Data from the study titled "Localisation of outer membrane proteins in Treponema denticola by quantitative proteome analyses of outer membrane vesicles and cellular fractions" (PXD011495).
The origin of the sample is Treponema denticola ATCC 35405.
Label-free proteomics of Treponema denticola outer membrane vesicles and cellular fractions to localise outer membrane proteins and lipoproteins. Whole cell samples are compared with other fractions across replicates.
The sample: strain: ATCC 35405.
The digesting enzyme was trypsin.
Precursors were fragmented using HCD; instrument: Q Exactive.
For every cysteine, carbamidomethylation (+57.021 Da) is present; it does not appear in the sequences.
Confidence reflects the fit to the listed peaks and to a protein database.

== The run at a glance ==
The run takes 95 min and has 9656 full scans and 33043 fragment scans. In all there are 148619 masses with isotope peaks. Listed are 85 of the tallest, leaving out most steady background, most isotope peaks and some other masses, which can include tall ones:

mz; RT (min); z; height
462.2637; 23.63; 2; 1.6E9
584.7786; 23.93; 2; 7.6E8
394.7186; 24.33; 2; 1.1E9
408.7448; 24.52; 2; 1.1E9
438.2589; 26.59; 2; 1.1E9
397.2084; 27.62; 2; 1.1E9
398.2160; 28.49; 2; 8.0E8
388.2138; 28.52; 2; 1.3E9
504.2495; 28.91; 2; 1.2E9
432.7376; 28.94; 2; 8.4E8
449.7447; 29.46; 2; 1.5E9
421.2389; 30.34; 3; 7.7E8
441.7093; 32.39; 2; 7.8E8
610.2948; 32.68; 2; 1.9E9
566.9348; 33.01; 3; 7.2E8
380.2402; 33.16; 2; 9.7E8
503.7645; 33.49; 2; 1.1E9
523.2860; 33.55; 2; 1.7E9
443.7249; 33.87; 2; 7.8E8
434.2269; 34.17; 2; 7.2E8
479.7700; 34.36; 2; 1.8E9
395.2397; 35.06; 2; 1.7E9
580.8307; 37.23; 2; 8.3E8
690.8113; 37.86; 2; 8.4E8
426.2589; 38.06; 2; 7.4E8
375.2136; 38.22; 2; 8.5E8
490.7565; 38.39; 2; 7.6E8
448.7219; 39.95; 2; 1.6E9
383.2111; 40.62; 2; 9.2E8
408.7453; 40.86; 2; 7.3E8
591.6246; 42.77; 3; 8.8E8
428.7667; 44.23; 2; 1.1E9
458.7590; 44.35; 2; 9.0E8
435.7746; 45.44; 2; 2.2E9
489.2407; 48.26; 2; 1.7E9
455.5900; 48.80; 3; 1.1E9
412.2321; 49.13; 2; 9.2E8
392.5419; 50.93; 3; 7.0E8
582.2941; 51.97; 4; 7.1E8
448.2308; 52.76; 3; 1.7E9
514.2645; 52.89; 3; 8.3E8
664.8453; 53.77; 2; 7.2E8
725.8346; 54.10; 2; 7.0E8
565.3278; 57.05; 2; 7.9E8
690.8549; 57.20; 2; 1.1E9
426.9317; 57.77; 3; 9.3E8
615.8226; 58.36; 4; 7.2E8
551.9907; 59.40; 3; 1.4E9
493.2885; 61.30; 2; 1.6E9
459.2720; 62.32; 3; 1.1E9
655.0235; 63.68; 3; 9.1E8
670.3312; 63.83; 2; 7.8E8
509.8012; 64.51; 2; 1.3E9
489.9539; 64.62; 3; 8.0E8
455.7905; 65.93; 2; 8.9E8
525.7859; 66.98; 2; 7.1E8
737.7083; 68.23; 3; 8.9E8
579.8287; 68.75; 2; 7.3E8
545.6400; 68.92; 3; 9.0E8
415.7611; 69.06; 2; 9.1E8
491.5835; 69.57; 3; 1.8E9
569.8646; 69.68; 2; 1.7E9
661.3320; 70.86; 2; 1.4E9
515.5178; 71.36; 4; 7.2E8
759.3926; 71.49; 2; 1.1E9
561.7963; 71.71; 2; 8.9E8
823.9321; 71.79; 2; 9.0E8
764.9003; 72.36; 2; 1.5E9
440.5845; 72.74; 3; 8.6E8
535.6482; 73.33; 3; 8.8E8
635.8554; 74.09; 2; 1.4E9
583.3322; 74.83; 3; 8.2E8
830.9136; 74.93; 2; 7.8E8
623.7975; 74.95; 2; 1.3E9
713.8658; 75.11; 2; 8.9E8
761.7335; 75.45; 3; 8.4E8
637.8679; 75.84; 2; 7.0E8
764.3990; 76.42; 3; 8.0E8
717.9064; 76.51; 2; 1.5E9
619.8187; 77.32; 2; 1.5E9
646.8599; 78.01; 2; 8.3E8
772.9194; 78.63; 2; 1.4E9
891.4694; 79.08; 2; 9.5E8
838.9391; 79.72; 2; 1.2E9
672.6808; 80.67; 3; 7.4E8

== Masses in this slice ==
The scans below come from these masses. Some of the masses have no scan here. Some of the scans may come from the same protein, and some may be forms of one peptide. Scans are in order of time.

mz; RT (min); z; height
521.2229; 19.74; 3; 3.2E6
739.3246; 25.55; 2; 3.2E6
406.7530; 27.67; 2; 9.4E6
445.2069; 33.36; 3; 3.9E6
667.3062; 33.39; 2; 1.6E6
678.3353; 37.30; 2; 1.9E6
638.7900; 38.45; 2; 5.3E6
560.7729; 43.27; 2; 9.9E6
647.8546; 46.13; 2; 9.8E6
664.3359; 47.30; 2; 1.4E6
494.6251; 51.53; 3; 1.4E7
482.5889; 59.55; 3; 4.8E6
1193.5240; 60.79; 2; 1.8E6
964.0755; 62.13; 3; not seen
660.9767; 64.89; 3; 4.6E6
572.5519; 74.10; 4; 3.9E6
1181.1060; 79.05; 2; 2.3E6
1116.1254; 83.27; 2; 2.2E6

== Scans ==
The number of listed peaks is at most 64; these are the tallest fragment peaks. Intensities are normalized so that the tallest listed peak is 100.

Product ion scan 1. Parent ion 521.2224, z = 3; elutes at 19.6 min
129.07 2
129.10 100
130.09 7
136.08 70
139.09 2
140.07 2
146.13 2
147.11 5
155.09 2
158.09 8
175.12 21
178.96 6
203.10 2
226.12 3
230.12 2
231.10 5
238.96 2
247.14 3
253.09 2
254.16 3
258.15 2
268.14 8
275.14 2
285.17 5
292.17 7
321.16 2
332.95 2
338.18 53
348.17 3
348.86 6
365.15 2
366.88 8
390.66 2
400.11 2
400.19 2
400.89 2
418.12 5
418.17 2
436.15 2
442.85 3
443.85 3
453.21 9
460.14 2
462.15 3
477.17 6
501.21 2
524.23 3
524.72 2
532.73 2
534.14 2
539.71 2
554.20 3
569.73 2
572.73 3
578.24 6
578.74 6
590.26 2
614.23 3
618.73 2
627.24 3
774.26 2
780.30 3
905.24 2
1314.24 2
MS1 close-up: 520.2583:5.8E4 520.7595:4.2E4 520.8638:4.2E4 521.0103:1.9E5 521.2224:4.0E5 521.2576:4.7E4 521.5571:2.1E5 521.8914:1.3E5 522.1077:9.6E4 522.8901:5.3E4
Matched peaks: none made
Suggested sequence: unassigned

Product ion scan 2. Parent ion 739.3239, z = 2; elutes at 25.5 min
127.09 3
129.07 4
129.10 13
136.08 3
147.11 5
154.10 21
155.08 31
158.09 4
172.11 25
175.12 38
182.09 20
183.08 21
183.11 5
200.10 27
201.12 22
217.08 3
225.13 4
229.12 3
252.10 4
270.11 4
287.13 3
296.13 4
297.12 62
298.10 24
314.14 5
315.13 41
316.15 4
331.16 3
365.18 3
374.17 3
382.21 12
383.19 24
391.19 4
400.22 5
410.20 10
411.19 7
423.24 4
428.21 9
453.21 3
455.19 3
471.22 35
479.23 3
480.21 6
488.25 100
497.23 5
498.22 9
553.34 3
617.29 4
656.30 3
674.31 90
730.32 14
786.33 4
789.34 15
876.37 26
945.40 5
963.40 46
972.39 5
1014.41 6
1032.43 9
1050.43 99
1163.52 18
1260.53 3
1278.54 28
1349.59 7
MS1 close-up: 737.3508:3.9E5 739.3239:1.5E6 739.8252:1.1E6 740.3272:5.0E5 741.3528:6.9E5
Matched peaks: 158.09 is y1-NH3, 172.11 is a2, 175.12 is y1, 182.09 is b2-H2O, 183.08 is b2-NH3, 183.11 is int IS-H2O, 200.10 is b2, 201.12 is int IS, 217.08 is int SE, 229.12 is int DI, 287.13 is a3, 296.13 is int EPS-H2O, 297.12 is b3-H2O, 298.10 is b3-NH3, 314.14 is int EPS, 315.13 is b3, 316.15 is int DIS, 374.17 is y3-NH3, 391.19 is y3, 400.22 is a4, 410.20 is b4-H2O, 411.19 is b4-NH3, 428.21 is b4, 471.22 is y4-NH3, 488.25 is y4, 497.23 is b5-H2O, 498.22 is b5-NH3, 617.29 is y5, 656.30 is y6-H2O, 674.31 is y6, 730.32 is precursor-H2O²⁺, 786.33 is b8-H2O, 789.34 is y7, 876.37 is y8, 945.40 is y9-H2O, 963.40 is y9, 972.39 is b10-H2O, 1032.43 is y10-H2O, 1050.43 is y10, 1163.52 is y11, 1260.53 is y12-H2O, 1278.54 is y12, 1349.59 is y13
Suggested sequence: QADISSSDGEPSER (0.99)

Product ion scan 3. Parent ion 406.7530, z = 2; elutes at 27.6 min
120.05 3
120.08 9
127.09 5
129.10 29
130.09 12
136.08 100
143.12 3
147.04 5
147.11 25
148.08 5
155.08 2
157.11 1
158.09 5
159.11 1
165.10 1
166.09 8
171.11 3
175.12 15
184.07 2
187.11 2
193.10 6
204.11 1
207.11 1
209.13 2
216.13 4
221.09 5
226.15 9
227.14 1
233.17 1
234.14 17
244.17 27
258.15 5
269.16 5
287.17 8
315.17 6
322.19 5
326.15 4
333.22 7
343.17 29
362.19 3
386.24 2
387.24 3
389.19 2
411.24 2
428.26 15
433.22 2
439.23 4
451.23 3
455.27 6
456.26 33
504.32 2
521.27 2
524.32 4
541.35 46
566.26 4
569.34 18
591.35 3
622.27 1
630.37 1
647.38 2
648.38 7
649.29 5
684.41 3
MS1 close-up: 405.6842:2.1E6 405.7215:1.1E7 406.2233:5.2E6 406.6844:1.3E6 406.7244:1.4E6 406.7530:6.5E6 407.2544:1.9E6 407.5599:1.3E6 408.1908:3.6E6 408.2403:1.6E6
Matched peaks: 129.10 is y1-H2O, 130.09 is y1-NH3, 147.11 is y1, 226.15 is y2-H2O, 227.14 is y2-NH3, 244.17 is y2, 326.15 is b3-NH3, 343.17 is b3, 428.26 is a4, 439.23 is b4-NH3, 456.26 is b4, 541.35 is a5, 569.34 is b5
Suggested sequence: RGEIIPK (0.98)

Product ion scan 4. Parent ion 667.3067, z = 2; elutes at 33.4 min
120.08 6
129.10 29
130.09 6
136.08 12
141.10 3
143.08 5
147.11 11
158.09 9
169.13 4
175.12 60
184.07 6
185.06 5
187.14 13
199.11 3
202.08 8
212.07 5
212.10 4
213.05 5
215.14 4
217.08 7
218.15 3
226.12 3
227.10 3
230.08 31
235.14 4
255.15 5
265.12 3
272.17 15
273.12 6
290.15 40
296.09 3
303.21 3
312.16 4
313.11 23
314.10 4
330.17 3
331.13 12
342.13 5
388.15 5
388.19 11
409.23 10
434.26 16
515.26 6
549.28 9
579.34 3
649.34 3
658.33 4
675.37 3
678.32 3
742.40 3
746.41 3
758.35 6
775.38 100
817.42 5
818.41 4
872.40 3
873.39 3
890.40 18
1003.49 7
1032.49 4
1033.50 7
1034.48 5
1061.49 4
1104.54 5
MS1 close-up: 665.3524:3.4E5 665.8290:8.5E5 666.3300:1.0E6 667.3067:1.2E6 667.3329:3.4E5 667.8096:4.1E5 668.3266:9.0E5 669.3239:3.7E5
Matched peaks: 158.09 is y1-NH3, 175.12 is y1, 187.14 is int TI-CO, 199.11 is int PE-CO, 202.08 is a2, 212.07 is b2-H2O, 213.05 is b2-NH3, 215.14 is int TI, 217.08 is int DT, 227.10 is int PE, 230.08 is b2, 303.21 is y2, 312.16 is int DTI-H2O, 313.11 is b3-H2O, 314.10 is b3-NH3, 330.17 is int DTI, 331.13 is b3, 342.13 is int DPE, 388.19 is y6²⁺, 434.26 is y3, 549.28 is y4, 678.32 is y5, 758.35 is y6-NH3, 775.38 is y6, 872.40 is y7-H2O, 873.39 is y7-NH3, 890.40 is y7, 1003.49 is y8, 1104.54 is y9
Suggested sequence: NDTIDPEDMKR (0.99)

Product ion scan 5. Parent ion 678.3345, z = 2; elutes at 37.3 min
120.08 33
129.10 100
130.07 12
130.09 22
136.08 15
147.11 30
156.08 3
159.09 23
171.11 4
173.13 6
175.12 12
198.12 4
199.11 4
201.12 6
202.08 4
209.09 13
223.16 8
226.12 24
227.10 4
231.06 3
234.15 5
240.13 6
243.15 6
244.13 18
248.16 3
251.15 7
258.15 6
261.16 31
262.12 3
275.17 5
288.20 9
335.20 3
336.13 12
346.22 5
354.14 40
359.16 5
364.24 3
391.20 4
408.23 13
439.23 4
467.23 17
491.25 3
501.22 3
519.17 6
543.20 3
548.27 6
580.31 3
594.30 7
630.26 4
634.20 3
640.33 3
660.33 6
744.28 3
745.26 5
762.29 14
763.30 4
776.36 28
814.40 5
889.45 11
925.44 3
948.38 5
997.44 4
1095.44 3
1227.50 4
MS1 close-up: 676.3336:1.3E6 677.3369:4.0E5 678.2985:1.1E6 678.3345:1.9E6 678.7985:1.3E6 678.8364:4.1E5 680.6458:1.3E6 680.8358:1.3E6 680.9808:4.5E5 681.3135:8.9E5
Matched peaks: 129.10 is y1-H2O, 130.09 is y1-NH3, 147.11 is y1, 258.15 is y2-H2O, 336.13 is b3-H2O, 354.14 is b3, 364.24 is int HII, 439.23 is a4, 467.23 is b4, 491.25 is y4, 548.27 is y5, 580.31 is b5, 630.26 is int PMGSQE, 776.36 is y7, 889.45 is y8
Suggested sequence: SEHIIPMGSQEK (0.99)
Probably co-isolated: KDDSNSDWFNK, 2+, precursor 678.30. Ions: 244.13 is b2, 261.16 is y2, 359.16 is b3, 408.23 is y3, 594.30 is y4, 997.44 is y8, 1095.44 is b9

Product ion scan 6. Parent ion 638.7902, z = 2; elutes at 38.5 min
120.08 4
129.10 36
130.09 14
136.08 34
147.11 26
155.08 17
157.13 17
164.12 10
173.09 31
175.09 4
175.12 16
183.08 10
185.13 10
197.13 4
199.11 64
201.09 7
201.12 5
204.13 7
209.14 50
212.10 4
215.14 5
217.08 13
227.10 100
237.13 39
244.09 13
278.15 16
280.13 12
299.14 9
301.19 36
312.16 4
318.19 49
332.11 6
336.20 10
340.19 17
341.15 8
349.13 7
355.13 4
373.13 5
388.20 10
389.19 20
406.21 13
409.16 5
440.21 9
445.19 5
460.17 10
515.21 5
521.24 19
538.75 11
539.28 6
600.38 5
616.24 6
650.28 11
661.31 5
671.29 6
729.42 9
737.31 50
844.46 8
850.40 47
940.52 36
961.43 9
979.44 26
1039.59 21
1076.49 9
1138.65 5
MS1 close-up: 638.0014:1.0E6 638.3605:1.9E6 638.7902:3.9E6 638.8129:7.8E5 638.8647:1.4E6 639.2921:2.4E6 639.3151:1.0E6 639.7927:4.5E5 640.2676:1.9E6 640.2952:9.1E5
Matched peaks: 129.10 is y1-H2O, 130.09 is y1-NH3, 147.11 is y1, 173.09 is a2, 183.08 is b2-H2O, 201.09 is b2, 278.15 is y2, 280.13 is b3-H2O, 332.11 is int SED, 340.19 is int PEL, 355.13 is int EDQ-H2O, 373.13 is int EDQ, 388.20 is y3-H2O, 389.19 is y3-NH3, 406.21 is y3, 445.19 is int LSED, 460.17 is int SEDQ, 521.24 is y4, 538.75 is y9²⁺, 650.28 is y5, 671.29 is int PELSED, 737.31 is y6, 850.40 is y7, 961.43 is y8-H2O, 979.44 is y8, 1076.49 is y9
Suggested sequence: EAPELSEDQMK (0.99)

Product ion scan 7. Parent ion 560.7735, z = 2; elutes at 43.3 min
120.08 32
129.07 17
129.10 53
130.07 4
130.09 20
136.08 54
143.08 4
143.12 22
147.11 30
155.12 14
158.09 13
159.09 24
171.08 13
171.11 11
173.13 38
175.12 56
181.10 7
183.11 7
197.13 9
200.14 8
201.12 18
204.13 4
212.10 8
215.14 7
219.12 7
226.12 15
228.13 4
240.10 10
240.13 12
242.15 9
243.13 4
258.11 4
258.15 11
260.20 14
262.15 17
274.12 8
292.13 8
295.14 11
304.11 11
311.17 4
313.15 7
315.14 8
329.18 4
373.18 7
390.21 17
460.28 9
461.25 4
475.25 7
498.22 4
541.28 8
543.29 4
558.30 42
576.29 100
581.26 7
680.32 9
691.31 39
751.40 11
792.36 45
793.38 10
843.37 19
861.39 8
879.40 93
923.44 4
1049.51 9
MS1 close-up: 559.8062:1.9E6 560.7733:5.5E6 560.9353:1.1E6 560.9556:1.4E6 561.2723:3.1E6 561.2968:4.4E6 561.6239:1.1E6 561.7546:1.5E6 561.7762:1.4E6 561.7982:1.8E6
Matched peaks: 129.07 is b2, 143.12 is int GL-CO, 158.09 is y1-NH3, 159.09 is imm. W, 171.11 is int GL, 173.13 is int LS-CO, 175.12 is y1, 183.11 is int LS-H2O, 201.12 is int LS, 240.13 is int GLS-H2O, 242.15 is b3, 258.15 is int GLS, 262.15 is y2, 304.11 is int STD, 311.17 is b4-H2O, 315.14 is int WQ, 329.18 is b4, 373.18 is y3-NH3, 390.21 is y3, 576.29 is y4, 691.31 is y5, 792.36 is y6, 861.39 is y7-H2O, 879.40 is y7, 1049.51 is y9
Suggested sequence: AGLSTDWQSR (0.99)

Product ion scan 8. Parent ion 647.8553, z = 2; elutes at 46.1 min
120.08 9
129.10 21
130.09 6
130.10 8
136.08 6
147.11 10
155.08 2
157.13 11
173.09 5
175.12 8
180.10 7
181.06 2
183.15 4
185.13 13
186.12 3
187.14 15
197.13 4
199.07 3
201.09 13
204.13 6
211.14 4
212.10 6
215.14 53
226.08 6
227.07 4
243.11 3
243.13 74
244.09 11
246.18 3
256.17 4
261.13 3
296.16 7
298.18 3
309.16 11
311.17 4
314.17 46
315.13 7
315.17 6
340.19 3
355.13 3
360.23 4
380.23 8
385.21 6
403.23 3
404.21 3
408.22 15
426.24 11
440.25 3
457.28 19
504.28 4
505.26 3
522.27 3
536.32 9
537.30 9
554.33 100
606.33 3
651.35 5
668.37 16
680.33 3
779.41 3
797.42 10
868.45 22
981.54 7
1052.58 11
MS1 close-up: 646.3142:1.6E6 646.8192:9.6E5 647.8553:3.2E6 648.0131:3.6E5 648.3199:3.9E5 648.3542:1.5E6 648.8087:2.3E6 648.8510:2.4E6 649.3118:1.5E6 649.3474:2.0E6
Matched peaks: 129.10 is y1-H2O, 130.09 is y1-NH3, 147.11 is y1, 157.13 is int AL-CO, 173.09 is int EA-CO, 185.13 is int AL, 201.09 is int EA, 212.10 is int NP, 215.14 is a2, 226.08 is int EN-H2O, 243.13 is b2, 244.09 is int EN, 246.18 is y2, 256.17 is int ALA, 296.16 is b3-H2O, 309.16 is int NPP, 314.17 is b3, 315.13 is int AEN, 360.23 is y3, 385.21 is int EALA, 408.22 is int PPNV, 440.25 is y4-NH3, 457.28 is y4, 537.30 is y5-NH3, 554.33 is y5, 651.35 is y6-NH3, 668.37 is y6, 779.41 is y7-H2O, 797.42 is y7, 868.45 is y8, 981.54 is y9, 1052.58 is y10
Suggested sequence: IEALAENPPNVK (0.99)

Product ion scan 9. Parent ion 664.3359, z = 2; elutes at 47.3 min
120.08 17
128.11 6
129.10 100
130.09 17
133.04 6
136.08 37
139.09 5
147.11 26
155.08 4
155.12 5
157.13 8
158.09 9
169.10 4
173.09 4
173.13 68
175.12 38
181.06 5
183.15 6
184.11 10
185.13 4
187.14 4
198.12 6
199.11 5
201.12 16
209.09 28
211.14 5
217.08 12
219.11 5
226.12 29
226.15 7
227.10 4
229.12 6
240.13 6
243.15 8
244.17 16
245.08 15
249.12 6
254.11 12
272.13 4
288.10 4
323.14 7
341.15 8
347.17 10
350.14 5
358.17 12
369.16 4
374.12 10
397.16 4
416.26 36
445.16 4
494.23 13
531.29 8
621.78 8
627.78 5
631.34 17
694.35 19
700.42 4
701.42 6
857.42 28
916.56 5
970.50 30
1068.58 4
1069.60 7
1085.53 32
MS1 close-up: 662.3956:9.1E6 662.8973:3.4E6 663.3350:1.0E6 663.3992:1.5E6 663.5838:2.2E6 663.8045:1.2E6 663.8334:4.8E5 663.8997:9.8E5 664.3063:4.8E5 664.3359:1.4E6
Matched peaks: 136.08 is imm. Y, 158.09 is y1-NH3, 175.12 is y1, 226.12 is b2-NH3, 243.15 is b2, 341.15 is b3-NH3, 350.14 is int YDA, 358.17 is b3, 416.26 is y4, 531.29 is y5, 694.35 is y6, 857.42 is y7, 970.50 is y8, 1085.53 is y9
Suggested sequence: NKDLYYDALGR (0.98)

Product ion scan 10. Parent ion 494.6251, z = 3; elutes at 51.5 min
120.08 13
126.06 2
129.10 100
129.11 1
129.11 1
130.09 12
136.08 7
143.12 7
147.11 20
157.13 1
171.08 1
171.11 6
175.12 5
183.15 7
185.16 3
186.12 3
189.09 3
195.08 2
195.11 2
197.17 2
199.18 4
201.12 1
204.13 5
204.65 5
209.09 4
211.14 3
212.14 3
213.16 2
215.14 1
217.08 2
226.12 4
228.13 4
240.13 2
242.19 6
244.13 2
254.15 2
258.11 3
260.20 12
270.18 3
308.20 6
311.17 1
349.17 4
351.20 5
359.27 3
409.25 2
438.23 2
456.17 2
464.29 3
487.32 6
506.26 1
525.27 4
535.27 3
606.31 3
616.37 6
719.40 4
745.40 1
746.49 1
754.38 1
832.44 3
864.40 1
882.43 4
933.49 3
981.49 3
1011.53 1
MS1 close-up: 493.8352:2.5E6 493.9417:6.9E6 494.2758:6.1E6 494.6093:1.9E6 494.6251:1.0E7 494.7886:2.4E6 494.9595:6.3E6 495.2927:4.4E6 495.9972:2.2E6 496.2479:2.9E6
Matched peaks: 129.10 is y1-H2O, 130.09 is y1-NH3, 147.11 is y1, 228.13 is int GAV, 242.19 is b2, 258.11 is int EGA, 260.20 is y2, 308.20 is int PPL, 359.27 is y3, 409.25 is int PPLT, 487.32 is y5, 616.37 is y6, 745.40 is y7, 832.44 is y8, 933.49 is y9
Suggested sequence: IKPPLTSEEGAVLK (0.99)
Probably co-isolated: DKLIKEDLSSFGK, 3+, precursor 493.94. Ions: 204.13 is y2, 244.13 is b2, 351.20 is y3, 438.23 is y4, 525.27 is y5, 882.43 is y8

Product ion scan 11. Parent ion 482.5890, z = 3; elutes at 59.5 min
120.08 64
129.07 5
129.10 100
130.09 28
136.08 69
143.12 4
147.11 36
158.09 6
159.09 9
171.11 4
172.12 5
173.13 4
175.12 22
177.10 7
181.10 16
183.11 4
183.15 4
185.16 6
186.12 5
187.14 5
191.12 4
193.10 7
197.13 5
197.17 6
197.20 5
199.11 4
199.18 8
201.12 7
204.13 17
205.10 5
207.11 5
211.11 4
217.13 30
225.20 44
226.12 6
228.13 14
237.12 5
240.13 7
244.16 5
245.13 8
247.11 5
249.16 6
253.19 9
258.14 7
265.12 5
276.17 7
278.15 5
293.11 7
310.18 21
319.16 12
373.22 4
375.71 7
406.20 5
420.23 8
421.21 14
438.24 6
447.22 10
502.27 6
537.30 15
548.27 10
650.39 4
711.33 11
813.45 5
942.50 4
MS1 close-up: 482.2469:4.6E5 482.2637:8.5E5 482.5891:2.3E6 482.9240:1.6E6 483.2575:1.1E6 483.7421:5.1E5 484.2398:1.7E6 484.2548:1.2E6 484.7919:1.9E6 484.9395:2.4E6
Matched peaks: 120.08 is imm. F, 129.10 is y1-H2O, 130.09 is y1-NH3, 136.08 is imm. Y, 147.11 is y1, 211.11 is y3-NH3²⁺, 310.18 is y2, 373.22 is int PFK, 406.20 is int EYI, 420.23 is y3-H2O, 421.21 is y3-NH3, 438.24 is y3, 502.27 is int PFKE, 537.30 is y4, 650.39 is y5, 813.45 is y6, 942.50 is y7
Suggested sequence: MPFKEYIVQYK (0.99)

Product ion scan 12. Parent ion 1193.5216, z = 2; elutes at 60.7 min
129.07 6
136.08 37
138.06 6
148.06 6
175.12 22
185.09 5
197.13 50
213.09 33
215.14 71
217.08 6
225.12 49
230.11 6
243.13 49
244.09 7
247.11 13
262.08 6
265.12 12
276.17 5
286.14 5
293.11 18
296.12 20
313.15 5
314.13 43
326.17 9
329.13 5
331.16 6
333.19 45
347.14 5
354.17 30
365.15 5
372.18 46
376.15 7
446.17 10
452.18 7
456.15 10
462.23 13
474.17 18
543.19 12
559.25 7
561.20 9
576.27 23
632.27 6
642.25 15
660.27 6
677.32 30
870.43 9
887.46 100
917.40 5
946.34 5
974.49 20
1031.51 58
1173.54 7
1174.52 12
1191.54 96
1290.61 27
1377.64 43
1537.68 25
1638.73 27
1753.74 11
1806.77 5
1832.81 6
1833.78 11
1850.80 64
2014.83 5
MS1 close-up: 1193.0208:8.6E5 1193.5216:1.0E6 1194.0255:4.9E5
Matched peaks: 136.08 is imm. Y, 175.12 is y1, 185.09 is int SP, 213.09 is int PD, 215.14 is a2, 217.08 is int DT, 225.12 is b2-H2O, 243.13 is b2, 244.09 is int NE, 262.08 is int TC, 265.12 is int EY-CO, 276.17 is y2, 293.11 is int EY, 296.12 is int PDT-H2O, 314.13 is int PDT, 329.13 is int CSV-H2O, 333.19 is y3, 347.14 is int CSV, 354.17 is b3-H2O, 372.18 is b3, 376.15 is int YPD, 462.23 is y4, 474.17 is int PDTC, 559.25 is y5-NH3, 561.20 is int PDTCS, 576.27 is y5, 660.27 is int PDTCSV, 677.32 is y6, 870.43 is y8-NH3, 887.46 is y8, 917.40 is y17-NH3²⁺, 974.49 is y9, 1031.51 is y10, 1173.54 is y11-H2O, 1174.52 is y11-NH3, 1191.54 is y11, 1290.61 is y12, 1377.64 is y13, 1537.68 is y14, 1638.73 is y15, 1753.74 is y16, 1833.78 is y17-NH3, 1850.80 is y17
Suggested sequence: EIEYPDTCSVCGSPLTNEGTR at M+1 (0.99)

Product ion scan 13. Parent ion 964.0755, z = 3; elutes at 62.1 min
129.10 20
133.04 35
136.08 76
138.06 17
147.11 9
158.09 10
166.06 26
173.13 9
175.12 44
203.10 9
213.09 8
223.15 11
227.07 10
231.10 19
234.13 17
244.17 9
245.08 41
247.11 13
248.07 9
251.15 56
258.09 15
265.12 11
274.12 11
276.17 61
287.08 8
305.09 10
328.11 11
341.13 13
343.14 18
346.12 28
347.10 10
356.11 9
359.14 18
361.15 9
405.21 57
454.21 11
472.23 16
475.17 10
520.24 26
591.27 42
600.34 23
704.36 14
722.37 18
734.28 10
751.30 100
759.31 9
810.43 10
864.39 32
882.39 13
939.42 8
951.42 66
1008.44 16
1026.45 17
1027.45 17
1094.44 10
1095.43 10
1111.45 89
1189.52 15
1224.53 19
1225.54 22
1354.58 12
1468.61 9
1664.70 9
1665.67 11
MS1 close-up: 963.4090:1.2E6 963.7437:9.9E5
Matched peaks: 133.04 is imm. C(cam), 136.08 is imm. Y, 158.09 is y1-NH3, 175.12 is y1, 203.10 is int TE-CO, 213.09 is int TE-H2O, 223.15 is a2, 227.07 is int ED-H2O, 231.10 is int TE, 245.08 is int ED, 247.11 is int YT-H2O, 248.07 is int CS, 251.15 is b2, 258.09 is int PC, 265.12 is int YT, 274.12 is int IC, 276.17 is y2, 287.08 is int CGS-H2O, 305.09 is int CGS, 328.11 is int TED-H2O, 341.13 is int PCT-H2O, 343.14 is int ICS-H2O, 346.12 is int TED, 359.14 is int PCT, 361.15 is int ICS, 405.21 is y3, 472.23 is int PCTI, 475.17 is int TEDE, 520.24 is y4, 591.27 is y5, 704.36 is b6-H2O, 722.37 is b6, 734.28 is y6-NH3, 751.30 is y6, 864.39 is y7, 882.39 is b7, 939.42 is b8, 951.42 is y8, 1008.44 is b9-H2O, 1026.45 is b9, 1027.45 is b9 M+1, 1111.45 is y9, 1189.52 is b10, 1224.53 is y10, 1225.54 is y10 M+1, 1468.61 is y12
Suggested sequence: IHPCTICGSYTEDEICSICADETR at M+3 (0.99)

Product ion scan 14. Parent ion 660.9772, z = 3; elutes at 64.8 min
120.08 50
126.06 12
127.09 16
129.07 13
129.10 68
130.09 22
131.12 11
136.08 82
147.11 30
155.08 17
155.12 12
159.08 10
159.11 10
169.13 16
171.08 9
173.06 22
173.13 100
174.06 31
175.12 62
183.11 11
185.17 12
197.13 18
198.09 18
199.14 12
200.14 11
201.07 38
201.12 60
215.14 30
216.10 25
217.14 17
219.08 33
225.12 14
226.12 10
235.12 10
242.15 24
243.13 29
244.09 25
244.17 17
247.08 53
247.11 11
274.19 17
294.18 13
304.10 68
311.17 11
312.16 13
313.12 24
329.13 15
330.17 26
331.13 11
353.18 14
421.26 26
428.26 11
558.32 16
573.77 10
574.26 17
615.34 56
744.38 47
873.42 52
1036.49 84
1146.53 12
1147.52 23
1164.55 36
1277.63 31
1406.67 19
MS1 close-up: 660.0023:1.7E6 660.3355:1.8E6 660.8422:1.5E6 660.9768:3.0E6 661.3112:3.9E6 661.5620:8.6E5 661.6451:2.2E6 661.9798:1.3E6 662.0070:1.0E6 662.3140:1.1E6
Matched peaks: 120.08 is imm. F, 129.07 is int GA, 136.08 is imm. Y, 159.08 is int AS, 173.06 is int DG, 173.13 is int SL-CO, 175.12 is y1, 183.11 is int SL-H2O, 198.09 is int GAS-H2O, 201.12 is int SL, 215.14 is int LE-CO, 216.10 is int GAS, 219.08 is a2, 225.12 is int LE-H2O, 242.15 is int LQ, 243.13 is int LE, 244.09 is int DGA, 247.08 is b2, 274.19 is y2, 304.10 is b3, 312.16 is int SLE-H2O, 330.17 is int SLE, 331.13 is int DGAS, 421.26 is y3, 558.32 is y4, 573.77 is y9-H2O²⁺, 574.26 is y9-NH3²⁺, 615.34 is y5, 744.38 is y6, 873.42 is y7, 1036.49 is y8, 1146.53 is y9-H2O, 1147.52 is y9-NH3, 1164.55 is y9, 1277.63 is y10, 1406.67 is y11
Suggested sequence: MDGASLELQYEEGHFVR (0.99)

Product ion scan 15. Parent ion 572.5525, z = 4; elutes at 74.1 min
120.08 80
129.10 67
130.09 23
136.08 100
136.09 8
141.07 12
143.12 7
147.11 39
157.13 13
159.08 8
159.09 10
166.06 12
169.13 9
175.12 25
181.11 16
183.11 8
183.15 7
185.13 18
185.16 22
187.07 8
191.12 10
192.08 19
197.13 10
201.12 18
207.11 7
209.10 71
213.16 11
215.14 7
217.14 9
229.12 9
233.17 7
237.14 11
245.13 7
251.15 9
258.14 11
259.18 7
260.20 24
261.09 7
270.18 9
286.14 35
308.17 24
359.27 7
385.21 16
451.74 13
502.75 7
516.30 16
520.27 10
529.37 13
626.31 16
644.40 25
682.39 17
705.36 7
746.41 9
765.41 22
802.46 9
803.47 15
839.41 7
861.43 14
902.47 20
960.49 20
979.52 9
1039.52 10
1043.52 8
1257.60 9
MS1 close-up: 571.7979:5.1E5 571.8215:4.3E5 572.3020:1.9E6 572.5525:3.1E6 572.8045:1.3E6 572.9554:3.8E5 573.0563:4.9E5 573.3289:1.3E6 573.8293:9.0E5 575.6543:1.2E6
Matched peaks: 129.10 is y1-H2O, 130.09 is y1-NH3, 136.08 is imm. Y, 147.11 is y1, 181.11 is a2, 209.10 is b2, 260.20 is y2, 270.18 is int GLV, 286.14 is int IDG, 308.17 is b3, 359.27 is y3, 385.21 is int DGLV, 529.37 is y5, 626.31 is b11²⁺, 644.40 is y6
Suggested sequence: AHVM[+15.9949]DIRPSLDYDIDGLVIK at M+1 (0.90)

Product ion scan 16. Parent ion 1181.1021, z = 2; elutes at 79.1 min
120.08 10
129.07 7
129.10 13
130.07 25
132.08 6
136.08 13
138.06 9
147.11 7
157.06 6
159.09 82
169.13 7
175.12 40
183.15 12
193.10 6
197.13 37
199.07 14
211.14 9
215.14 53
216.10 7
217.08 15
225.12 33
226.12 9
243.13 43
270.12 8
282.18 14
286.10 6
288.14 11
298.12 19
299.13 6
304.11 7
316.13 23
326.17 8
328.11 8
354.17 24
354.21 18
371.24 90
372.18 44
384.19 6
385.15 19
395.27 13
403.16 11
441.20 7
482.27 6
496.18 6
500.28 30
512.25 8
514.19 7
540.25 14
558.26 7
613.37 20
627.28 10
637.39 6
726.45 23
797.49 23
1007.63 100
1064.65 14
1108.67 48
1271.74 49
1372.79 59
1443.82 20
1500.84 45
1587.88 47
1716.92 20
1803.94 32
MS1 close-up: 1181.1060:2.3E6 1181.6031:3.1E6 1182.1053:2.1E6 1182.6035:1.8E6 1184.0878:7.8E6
Matched peaks: 129.07 is int GA, 136.08 is imm. Y, 159.09 is imm. W, 169.13 is int PV-CO, 175.12 is y1, 183.15 is int PI-CO, 197.13 is int PV, 199.07 is int SE-H2O, 211.14 is int PI, 215.14 is a2, 216.10 is int SGA, 217.08 is int SE, 225.12 is b2-H2O, 243.13 is b2, 282.18 is int PIA, 286.10 is int SES-H2O, 288.14 is int EW-CO, 298.12 is int EW-H2O, 304.11 is int SES, 316.13 is int EW, 326.17 is int EPV, 354.17 is b3-H2O, 354.21 is y3-NH3, 371.24 is y3, 372.18 is b3, 385.15 is int EWS-H2O, 395.27 is int PIAL, 403.16 is int EWS, 482.27 is y4-H2O, 500.28 is y4, 540.25 is b4-H2O, 558.26 is b4, 613.37 is y5, 627.28 is b5-H2O, 637.39 is int PIALIE, 726.45 is y6, 797.49 is y7, 1007.63 is y9, 1108.67 is y10, 1271.74 is y11, 1372.79 is y12, 1443.82 is y13, 1500.84 is y14, 1587.88 is y15, 1716.92 is y16, 1803.94 is y17
Suggested sequence: EIEWSESGATYTPIALIEPVR (0.99)

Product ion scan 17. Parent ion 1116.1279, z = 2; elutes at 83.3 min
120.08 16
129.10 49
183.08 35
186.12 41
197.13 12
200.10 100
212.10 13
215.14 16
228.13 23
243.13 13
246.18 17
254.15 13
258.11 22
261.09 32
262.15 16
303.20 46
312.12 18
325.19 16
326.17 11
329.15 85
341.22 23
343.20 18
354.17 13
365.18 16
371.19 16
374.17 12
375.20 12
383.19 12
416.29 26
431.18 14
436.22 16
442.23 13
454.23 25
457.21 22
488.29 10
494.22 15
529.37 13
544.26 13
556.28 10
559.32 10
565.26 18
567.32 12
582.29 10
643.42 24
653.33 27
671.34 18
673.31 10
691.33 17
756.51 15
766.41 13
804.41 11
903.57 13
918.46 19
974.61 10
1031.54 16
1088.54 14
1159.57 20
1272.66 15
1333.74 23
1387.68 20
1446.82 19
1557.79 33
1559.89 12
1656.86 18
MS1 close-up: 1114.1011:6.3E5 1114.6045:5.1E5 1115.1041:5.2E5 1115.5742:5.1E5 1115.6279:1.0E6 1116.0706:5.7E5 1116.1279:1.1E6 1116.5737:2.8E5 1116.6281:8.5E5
Matched peaks: 120.08 is imm. F, 183.08 is b2-NH3, 186.12 is int GK, 197.13 is int IT-H2O, 200.10 is b2, 215.14 is int IT, 228.13 is int LN, 243.13 is int EL, 246.18 is y2, 258.11 is int QE, 303.20 is y3, 312.12 is b3-NH3, 329.15 is b3, 341.22 is int LNL, 343.20 is int LGTA, 371.19 is int QEL, 375.20 is int FLN, 416.29 is y4, 431.18 is int TEEA, 442.23 is b4, 488.29 is int FLNL, 529.37 is y5, 582.29 is b6-H2O, 643.42 is y6, 653.33 is b7-H2O, 671.34 is b7, 766.41 is b8-H2O, 903.57 is y8, 974.61 is y9, 1333.74 is y12, 1446.82 is y13
Suggested sequence: AQELGTAIITEEAFLNLIGKV at M+1 (0.99)

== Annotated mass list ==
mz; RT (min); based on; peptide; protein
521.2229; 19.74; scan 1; no label; -
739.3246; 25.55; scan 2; QADISSSDGEPSER; DUF4198 domain-containing protein (Q73L05)
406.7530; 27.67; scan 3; RGEIIPK; ligA
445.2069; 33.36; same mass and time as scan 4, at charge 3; NDTIDPEDMKR; ligA
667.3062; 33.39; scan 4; NDTIDPEDMKR; ligA
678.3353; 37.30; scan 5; SEHIIPMGSQEK; ligA
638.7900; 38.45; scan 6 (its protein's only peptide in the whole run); EAPELSEDQMK; Conserved domain protein (Q73JI3) (rests on one peptide)
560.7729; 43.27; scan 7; AGLSTDWQSR; DUF4198 domain-containing protein (Q73L05)
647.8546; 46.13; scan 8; IEALAENPPNVK; ligA
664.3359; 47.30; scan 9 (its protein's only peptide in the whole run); NKDLYYDALGR; Fic family protein (Q73RM7) (rests on one peptide)
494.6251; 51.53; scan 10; IKPPLTSEEGAVLK; ligA
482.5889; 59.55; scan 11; MPFKEYIVQYK; ligA
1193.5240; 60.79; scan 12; EIEYPDTCSVCGSPLTNEGTR at M+1; ligA
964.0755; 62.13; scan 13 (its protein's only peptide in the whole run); IHPCTICGSYTEDEICSICADETR at M+3; recR (rests on one peptide)
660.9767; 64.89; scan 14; MDGASLELQYEEGHFVR; ligA
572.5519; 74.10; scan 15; AHVM[+15.9949]DIRPSLDYDIDGLVIK at M+1; ligA
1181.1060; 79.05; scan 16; EIEWSESGATYTPIALIEPVR; ligA
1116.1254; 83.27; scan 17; AQELGTAIITEEAFLNLIGKV at M+1; ligA

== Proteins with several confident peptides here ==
- Scans 2 and 7: 2 peptides of DUF4198 domain-containing protein (TDE_2061, Q73L05). These scans cover residues 145-154 and 285-298 of its 337 residues.
- Scans 3, 4, 5, 8, 10, 11, 12, 14, 15, 16 and 17: 11 peptides of DNA ligase (ligA, Q73MH0). These scans cover residues 64-75, 89-116, 256-286, 308-328, 361-400, 557-570 and 625-645 of its 645 residues.